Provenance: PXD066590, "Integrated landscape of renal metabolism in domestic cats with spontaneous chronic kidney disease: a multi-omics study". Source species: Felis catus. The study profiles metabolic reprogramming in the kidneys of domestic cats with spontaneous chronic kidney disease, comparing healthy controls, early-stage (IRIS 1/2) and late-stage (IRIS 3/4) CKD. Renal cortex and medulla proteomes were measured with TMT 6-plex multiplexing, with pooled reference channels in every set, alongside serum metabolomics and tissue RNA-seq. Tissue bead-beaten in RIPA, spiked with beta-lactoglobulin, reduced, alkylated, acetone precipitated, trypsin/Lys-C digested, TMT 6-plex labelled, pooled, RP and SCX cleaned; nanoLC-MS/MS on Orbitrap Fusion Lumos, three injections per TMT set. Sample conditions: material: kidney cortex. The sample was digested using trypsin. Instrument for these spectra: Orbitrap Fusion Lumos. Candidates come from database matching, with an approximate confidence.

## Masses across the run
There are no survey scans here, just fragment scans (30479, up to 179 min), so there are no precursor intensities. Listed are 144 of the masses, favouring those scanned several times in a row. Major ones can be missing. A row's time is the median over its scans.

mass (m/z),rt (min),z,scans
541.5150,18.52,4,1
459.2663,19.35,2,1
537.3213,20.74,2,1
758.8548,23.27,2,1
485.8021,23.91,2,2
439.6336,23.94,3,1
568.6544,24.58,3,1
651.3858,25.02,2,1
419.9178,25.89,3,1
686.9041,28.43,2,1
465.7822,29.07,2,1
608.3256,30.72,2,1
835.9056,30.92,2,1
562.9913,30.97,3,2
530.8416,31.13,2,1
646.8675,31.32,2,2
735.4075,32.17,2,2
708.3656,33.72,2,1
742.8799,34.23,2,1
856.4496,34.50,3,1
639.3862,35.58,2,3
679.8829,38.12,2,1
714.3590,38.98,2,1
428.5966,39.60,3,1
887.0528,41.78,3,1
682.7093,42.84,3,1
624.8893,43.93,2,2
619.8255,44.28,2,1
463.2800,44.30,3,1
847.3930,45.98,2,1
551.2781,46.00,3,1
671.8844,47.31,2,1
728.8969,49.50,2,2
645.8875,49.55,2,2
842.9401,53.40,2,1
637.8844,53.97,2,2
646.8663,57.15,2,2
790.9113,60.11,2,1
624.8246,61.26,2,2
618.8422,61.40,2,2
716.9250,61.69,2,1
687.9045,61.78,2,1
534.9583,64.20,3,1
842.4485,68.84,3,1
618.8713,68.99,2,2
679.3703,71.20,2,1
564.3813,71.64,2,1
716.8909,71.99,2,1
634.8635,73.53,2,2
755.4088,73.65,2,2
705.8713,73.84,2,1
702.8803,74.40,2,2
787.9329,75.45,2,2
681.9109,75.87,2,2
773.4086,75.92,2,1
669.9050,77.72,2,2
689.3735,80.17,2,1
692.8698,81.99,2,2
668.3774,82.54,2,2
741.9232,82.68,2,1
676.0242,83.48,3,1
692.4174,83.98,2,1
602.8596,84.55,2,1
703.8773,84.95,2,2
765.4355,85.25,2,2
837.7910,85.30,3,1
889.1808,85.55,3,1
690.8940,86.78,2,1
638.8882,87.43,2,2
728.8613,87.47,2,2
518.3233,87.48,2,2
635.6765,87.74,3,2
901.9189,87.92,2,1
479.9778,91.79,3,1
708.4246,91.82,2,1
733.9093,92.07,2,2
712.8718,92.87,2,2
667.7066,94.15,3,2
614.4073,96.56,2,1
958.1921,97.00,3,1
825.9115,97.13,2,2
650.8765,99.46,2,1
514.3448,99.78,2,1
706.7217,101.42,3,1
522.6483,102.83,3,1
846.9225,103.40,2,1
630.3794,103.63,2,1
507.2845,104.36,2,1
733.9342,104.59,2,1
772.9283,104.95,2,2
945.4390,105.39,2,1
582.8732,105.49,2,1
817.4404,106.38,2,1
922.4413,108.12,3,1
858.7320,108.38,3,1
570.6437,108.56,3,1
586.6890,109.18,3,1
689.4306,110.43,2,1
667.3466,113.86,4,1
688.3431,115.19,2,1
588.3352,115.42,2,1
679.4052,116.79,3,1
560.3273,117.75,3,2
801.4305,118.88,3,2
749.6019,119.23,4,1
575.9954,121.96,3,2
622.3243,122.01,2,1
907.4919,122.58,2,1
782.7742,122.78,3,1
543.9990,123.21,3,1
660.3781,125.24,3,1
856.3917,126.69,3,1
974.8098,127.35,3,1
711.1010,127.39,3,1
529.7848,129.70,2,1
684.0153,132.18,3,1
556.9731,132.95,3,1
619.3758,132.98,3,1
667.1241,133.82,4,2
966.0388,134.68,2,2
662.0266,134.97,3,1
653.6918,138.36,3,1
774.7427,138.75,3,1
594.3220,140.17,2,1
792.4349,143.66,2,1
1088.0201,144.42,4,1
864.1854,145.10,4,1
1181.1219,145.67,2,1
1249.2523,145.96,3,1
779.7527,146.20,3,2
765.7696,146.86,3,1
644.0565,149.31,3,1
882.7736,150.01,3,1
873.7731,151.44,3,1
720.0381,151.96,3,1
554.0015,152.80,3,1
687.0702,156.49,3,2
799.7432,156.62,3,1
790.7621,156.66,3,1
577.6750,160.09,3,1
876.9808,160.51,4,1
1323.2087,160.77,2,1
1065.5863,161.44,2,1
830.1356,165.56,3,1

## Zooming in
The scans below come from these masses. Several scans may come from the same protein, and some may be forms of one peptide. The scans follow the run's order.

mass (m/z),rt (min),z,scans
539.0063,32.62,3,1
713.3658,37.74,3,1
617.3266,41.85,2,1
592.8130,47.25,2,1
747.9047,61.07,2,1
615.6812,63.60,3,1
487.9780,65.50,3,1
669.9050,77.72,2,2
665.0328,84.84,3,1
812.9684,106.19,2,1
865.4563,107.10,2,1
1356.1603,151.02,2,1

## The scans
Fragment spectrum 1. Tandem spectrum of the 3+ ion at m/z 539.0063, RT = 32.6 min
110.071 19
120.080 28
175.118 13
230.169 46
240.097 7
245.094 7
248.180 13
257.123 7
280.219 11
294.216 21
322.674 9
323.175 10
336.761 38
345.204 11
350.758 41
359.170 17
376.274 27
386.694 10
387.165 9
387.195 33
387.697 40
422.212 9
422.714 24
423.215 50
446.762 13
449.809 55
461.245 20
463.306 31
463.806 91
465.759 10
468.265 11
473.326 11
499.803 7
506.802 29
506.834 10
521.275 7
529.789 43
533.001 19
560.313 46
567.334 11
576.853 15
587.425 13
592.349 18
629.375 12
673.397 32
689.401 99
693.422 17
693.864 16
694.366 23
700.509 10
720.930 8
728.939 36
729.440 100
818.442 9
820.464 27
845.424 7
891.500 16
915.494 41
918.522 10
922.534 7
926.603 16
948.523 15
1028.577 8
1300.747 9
Marked peaks:
376.274 y1 +K(tmt)
463.306 y2 +S
592.349 y3 +E
689.401 y4 +P
345.204 y4^2
818.442 y5 +E
915.494 y6 +P
1028.577 y7 +L
587.425 b1 +(tmt)-K(tmt)
294.216 b1^2
700.509 b2 +L
350.758 b2^2
926.603 b4 +PE
463.806 b4^2
576.853 b6^2 +PE
533.001 prec-18^3
230.169 tag ion
Peptide candidates: {"(tmt)-K(tmt)LPEPESK(tmt)": 0.99}

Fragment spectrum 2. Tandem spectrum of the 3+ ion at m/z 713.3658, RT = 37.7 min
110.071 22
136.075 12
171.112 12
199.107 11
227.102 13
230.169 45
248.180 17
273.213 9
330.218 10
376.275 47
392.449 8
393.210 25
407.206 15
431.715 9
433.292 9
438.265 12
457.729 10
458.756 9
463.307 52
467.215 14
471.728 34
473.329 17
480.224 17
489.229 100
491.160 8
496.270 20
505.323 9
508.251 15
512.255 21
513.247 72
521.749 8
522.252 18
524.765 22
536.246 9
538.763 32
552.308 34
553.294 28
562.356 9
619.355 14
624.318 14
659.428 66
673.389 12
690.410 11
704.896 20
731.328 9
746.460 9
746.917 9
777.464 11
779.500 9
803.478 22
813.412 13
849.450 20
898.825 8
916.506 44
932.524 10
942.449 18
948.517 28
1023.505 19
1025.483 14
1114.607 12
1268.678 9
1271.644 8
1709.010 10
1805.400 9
Marked peaks:
376.275 y1 +K(tmt)
463.307 y2 +S
659.428 y4 +PV
330.218 y4^2
746.460 y5 +S
803.478 y6 +G
932.524 y7 +E
496.270 b2 +(tmt)-EH
553.294 b3 +G
813.412 b5 +PY
407.206 b5^2
942.449 b6 +E
471.728 b6^2
522.252 b7^2 +T
1025.483 b7-18
513.247 b7-18^2
731.328 b11-18^2
110.071 Imm-H
136.075 Imm-Y
230.169 tag ion
Peptide candidates: {"(tmt)-EHGPYETYEGSPVSK(tmt)": 0.99}

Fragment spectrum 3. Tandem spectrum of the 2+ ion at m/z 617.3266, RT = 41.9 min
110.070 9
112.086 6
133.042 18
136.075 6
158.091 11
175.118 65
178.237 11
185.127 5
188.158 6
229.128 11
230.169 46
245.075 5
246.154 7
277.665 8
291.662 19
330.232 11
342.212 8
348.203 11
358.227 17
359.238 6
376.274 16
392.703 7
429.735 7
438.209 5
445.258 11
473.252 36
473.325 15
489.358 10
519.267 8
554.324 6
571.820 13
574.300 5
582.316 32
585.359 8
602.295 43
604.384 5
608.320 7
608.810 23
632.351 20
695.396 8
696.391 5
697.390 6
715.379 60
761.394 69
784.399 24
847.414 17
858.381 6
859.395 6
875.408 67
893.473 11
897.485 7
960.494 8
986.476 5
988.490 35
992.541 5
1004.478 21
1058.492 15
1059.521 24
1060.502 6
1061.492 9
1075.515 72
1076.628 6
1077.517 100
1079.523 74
Marked peaks:
175.118 y1 +R
246.154 y2 +A
359.238 y3 +L
519.267 y4 +C(cam)
632.351 y5 +L
761.394 y6 +E
358.227 b1 +(tmt)-Q
473.252 b2 +D
602.295 b3 +E
715.379 b4 +L
875.408 b5 +C(cam)
988.490 b6 +L
1059.521 b7 +A
158.091 y1-17
229.128 y2-17
342.212 y3-17
859.395 y7-17
858.381 b5-17
330.232 a1
445.258 a2
574.300 a3
847.414 a5
960.494 a6
608.320 prec-18^2
608.810 prec-17^2
185.127 int LA
245.075 int DE
112.086 Imm-R-17
133.042 Imm-C(cam)
230.169 tag ion
Peptide candidates: {"(tmt)-QDELC(cam)LAR": 0.99}

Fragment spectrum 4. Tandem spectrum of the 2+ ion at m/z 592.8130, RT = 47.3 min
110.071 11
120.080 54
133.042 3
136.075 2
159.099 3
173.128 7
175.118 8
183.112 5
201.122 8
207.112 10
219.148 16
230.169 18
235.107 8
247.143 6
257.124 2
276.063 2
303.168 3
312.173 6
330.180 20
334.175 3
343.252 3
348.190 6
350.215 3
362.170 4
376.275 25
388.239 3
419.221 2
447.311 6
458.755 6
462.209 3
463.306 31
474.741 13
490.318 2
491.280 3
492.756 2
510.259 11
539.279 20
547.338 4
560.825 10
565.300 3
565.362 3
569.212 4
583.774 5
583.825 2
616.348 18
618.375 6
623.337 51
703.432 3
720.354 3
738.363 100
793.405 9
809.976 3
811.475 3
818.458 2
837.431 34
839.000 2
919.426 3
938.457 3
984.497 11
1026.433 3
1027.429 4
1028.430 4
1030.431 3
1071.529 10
Marked peaks: -
Peptide candidates: none found

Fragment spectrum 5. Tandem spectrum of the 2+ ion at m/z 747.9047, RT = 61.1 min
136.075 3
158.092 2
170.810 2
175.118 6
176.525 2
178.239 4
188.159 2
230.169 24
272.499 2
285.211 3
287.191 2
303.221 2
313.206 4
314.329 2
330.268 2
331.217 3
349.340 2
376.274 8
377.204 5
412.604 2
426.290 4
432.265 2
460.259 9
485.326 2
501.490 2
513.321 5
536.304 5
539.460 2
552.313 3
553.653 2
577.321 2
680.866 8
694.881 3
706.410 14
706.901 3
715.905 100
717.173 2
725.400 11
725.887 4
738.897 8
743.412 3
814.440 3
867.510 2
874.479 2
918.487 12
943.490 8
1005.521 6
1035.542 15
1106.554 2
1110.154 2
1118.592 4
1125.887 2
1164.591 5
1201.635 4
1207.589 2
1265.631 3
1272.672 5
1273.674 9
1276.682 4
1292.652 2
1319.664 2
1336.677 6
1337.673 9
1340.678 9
Marked peaks:
175.118 y1 +R
552.313 y4 +YTI
1035.542 y9
1164.591 y10 +E
331.217 b1 +(tmt)-T
460.259 b2 +E
743.412 b5 +PSV
814.440 b6 +A
943.490 b7 +E
1106.554 b8 +Y
158.092 y1-17
725.400 b5-18
303.221 a1
432.265 a2
738.897 prec-18^2
136.075 Imm-Y
230.169 tag ion
Peptide candidates: {"(tmt)-TEPSVAEYTIR": 0.99}

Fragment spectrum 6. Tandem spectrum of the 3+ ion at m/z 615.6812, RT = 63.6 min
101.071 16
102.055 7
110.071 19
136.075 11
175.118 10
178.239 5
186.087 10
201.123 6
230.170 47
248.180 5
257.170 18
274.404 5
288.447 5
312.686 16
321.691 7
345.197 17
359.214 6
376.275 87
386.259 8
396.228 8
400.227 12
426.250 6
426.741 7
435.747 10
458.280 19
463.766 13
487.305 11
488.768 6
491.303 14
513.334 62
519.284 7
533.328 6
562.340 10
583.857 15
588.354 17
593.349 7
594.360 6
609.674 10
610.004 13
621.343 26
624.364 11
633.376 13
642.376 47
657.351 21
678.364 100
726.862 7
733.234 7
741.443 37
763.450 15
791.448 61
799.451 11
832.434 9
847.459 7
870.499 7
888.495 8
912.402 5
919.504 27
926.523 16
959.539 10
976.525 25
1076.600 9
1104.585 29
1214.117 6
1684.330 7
Marked peaks:
376.275 y1 +K(tmt)
513.334 y2 +H
257.170 y2^2
642.376 y3 +E
321.691 y3^2
741.443 y4 +V
926.523 y6 +GQ
463.766 y6^2
345.197 b1 +(tmt)-D
458.280 b2 +I
621.343 b3 +Y
678.364 b4 +G
791.448 b5 +L
919.504 b6 +Q
976.525 b7 +G
1104.585 b8 +Q
624.364 y3-18
312.686 y3-18^2
426.250 y5-18^2
426.741 y5-17^2
519.284 y7-17^2
726.862 b11-17^2
593.349 a3
763.450 a5
609.674 prec-18^3
610.004 prec-17^3
186.087 int QG
101.071 Imm-Q
102.055 Imm-E
110.071 Imm-H
136.075 Imm-Y
230.170 tag ion
Peptide candidates: {"(tmt)-DIYGLQGQVEHK(tmt)": 0.99}

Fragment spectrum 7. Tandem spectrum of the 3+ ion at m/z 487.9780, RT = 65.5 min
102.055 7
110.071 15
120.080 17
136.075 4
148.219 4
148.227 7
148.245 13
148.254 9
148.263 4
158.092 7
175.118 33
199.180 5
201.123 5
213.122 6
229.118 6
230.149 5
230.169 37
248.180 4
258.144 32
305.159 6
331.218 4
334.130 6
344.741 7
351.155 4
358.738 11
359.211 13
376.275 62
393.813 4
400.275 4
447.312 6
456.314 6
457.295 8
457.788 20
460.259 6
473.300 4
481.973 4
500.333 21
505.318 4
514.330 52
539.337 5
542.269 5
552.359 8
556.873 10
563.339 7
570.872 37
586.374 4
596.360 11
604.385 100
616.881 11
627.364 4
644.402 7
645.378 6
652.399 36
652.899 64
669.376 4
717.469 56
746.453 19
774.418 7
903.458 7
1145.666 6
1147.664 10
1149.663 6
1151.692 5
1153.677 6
Marked peaks:
175.118 y1 +R
746.453 y6
552.359 y7^2 +K(tmt)
359.211 b1 +(tmt)-E
358.738 b2^2 +K(tmt)
457.788 b4^2 +PT
514.330 b5^2 +L
570.872 b6^2 +I
644.402 b7^2 +F
158.092 y1-17
305.159 y2-17
331.218 a1
481.973 prec-18^3
102.055 Imm-E
120.080 Imm-F
230.169 tag ion
Peptide candidates: {"(tmt)-EK(tmt)PTLIFR": 0.99}

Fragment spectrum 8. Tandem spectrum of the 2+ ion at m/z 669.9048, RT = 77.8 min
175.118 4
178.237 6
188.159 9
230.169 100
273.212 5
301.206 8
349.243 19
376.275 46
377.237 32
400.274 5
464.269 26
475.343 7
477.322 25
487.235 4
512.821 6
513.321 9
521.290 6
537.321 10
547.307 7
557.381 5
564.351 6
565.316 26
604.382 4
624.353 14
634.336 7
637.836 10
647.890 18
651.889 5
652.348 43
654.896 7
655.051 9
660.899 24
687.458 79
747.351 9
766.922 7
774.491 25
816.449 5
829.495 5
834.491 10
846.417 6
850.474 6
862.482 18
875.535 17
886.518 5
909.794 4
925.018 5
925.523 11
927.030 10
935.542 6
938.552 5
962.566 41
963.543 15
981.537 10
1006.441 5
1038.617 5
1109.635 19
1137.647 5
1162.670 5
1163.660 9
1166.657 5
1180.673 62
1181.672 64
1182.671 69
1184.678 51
Marked peaks:
376.275 y1 +K(tmt)
477.322 y2 +T
687.458 y4 +PL
774.491 y5 +S
875.535 y6 +T
962.566 y7 +S
377.237 b1 +(tmt)-F
464.269 b2 +S
565.316 b3 +T
652.348 b4 +S
862.482 b6 +PL
547.307 b3-18
634.336 b4-18
349.243 a1
537.321 a3
624.353 a4
834.491 a6
660.899 prec-18^2
230.169 tag ion
Peptide candidates: {"(tmt)-FSTSPLTK(tmt)": 0.99}

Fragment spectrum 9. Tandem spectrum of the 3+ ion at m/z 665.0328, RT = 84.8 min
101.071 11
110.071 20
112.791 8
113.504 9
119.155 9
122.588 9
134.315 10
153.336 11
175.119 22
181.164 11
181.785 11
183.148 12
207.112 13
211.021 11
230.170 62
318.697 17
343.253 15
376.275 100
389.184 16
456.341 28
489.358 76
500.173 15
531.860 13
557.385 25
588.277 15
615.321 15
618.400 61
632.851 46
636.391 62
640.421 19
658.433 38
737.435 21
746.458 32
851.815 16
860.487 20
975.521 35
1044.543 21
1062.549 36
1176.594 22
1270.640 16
Marked peaks:
376.275 y1 +K(tmt)
489.358 y2 +I
618.400 y3 +E
746.458 y4 +Q
343.253 b1 +(tmt)-I
456.341 b2 +L
557.385 b3 +T
658.433 b4 +T
860.487 b6 +SD
975.521 b7 +D
1062.549 b8 +S
1176.594 b9 +N
640.421 b4-18
1044.543 b8-18
101.071 Imm-Q
230.170 tag ion
Peptide candidates: {"(tmt)-ILTTSDDSNAQEIK(tmt)": 0.99}

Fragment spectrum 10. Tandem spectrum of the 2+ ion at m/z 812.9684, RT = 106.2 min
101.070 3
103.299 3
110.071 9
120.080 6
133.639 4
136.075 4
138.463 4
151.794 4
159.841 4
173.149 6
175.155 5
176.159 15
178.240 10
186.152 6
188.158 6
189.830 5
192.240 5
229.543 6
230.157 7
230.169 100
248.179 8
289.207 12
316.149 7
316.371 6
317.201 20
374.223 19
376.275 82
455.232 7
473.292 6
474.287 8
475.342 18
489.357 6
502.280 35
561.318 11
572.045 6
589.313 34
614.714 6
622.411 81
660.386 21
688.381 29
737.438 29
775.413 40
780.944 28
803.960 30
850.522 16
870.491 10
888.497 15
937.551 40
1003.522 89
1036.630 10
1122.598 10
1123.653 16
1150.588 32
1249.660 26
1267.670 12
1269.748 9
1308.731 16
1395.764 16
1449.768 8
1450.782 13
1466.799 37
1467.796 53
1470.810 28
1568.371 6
Marked peaks:
376.275 y1 +K(tmt)
475.342 y2 +V
622.411 y3 +F
737.438 y4 +D
850.522 y5 +L
937.551 y6 +S
1036.630 y7 +V
1123.653 y8 +S
1308.731 y10 +GQ
317.201 b1 +(tmt)-S
374.223 b2 +G
502.280 b3 +Q
589.313 b4 +S
688.381 b5 +V
775.413 b6 +S
888.497 b7 +L
1003.522 b8 +D
1150.588 b9 +F
1249.660 b10 +V
870.491 b7-18
289.207 a1
474.287 a3
561.318 a4
660.386 a5
1122.598 a9
803.960 prec-18^2
316.149 int SLD
101.070 Imm-Q
120.080 Imm-F
230.169 tag ion
Peptide candidates: {"(tmt)-SGQSVSLDFVK(tmt)": 0.99}

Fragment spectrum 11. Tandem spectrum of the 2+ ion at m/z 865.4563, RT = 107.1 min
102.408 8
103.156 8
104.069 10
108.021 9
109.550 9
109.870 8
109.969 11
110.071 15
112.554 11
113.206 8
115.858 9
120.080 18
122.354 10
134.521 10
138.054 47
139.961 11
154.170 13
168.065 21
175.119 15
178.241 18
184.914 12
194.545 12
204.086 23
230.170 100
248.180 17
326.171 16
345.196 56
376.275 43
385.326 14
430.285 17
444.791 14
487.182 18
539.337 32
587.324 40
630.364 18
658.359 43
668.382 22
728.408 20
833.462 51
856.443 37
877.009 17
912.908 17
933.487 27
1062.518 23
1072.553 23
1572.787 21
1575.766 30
Marked peaks:
376.275 y1 +K(tmt)
539.337 y2 +Y
668.382 y3 +E
1072.553 y6 +FQE
345.196 b1 +(tmt)-D
587.324 b3 +IE
658.359 b4 +A
933.487 b6 +FQ
430.285 a2
630.364 a4
856.443 prec-18^2
120.080 Imm-F
230.170 tag ion
Peptide candidates: {"(tmt)-DIEAFQEEYK(tmt)": 0.99}

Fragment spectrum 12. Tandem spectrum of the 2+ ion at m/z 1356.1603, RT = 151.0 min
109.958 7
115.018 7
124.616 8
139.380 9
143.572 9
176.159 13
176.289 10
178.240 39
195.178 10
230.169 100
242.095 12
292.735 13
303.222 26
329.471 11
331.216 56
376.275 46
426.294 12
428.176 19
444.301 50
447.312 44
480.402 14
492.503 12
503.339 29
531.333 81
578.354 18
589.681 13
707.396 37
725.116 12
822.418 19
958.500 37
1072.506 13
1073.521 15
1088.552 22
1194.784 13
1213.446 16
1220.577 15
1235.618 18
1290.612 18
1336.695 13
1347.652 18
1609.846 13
Marked peaks:
376.275 y1 +K(tmt)
447.312 y2 +A
578.354 y3 +M
707.396 y4 +E
822.418 y5 +D
1072.506 y7 +SY
1290.612 y9 +AF
331.216 b1 +(tmt)-T
444.301 b2 +L
531.333 b3 +S
958.500 b7
426.294 b2-18
303.222 a1
503.339 a3
428.176 int PSQD
230.169 tag ion
Peptide candidates: {"(tmt)-TLSPSQDEFWAFSYDEMAK(tmt) via the M+1 peak": 0.99}

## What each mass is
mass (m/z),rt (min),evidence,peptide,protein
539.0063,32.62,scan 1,(tmt)-K(tmt)LPEPESK(tmt),MCAM
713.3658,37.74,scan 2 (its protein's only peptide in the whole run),(tmt)-EHGPYETYEGSPVSK(tmt),RRM1 (rests on one peptide)
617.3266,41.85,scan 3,(tmt)-QDELC(cam)LAR,RBP4
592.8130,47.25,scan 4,unknown,-
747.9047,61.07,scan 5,(tmt)-TEPSVAEYTIR,DNAJC3
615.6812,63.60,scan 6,(tmt)-DIYGLQGQVEHK(tmt),LDAH
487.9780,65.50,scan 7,(tmt)-EK(tmt)PTLIFR,MCAM
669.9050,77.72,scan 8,(tmt)-FSTSPLTK(tmt),LIPA
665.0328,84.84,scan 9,(tmt)-ILTTSDDSNAQEIK(tmt),LDAH
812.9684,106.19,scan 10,(tmt)-SGQSVSLDFVK(tmt),SARDH
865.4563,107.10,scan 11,(tmt)-DIEAFQEEYK(tmt),VPS13A
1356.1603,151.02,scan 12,(tmt)-TLSPSQDEFWAFSYDEMAK(tmt) via the M+1 peak,LIPA

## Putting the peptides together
- Scans 1 and 7: 2 peptides of Melanoma cell adhesion molecule (MCAM, A0ABI7YRR8). These scans cover residues 68-75 and 543-550 of its 685 residues.
- Scans 6 and 9: 2 peptides of Lipid droplet-associated hydrolase (LDAH, A0ABI7X6N9). These scans cover residues 106-131 of its 348 residues.
- Scans 8 and 12: 2 peptides of Lipase A, lysosomal acid type (LIPA, A0ABI7WC50). These scans cover residues 257-275 and 334-341 of its 517 residues.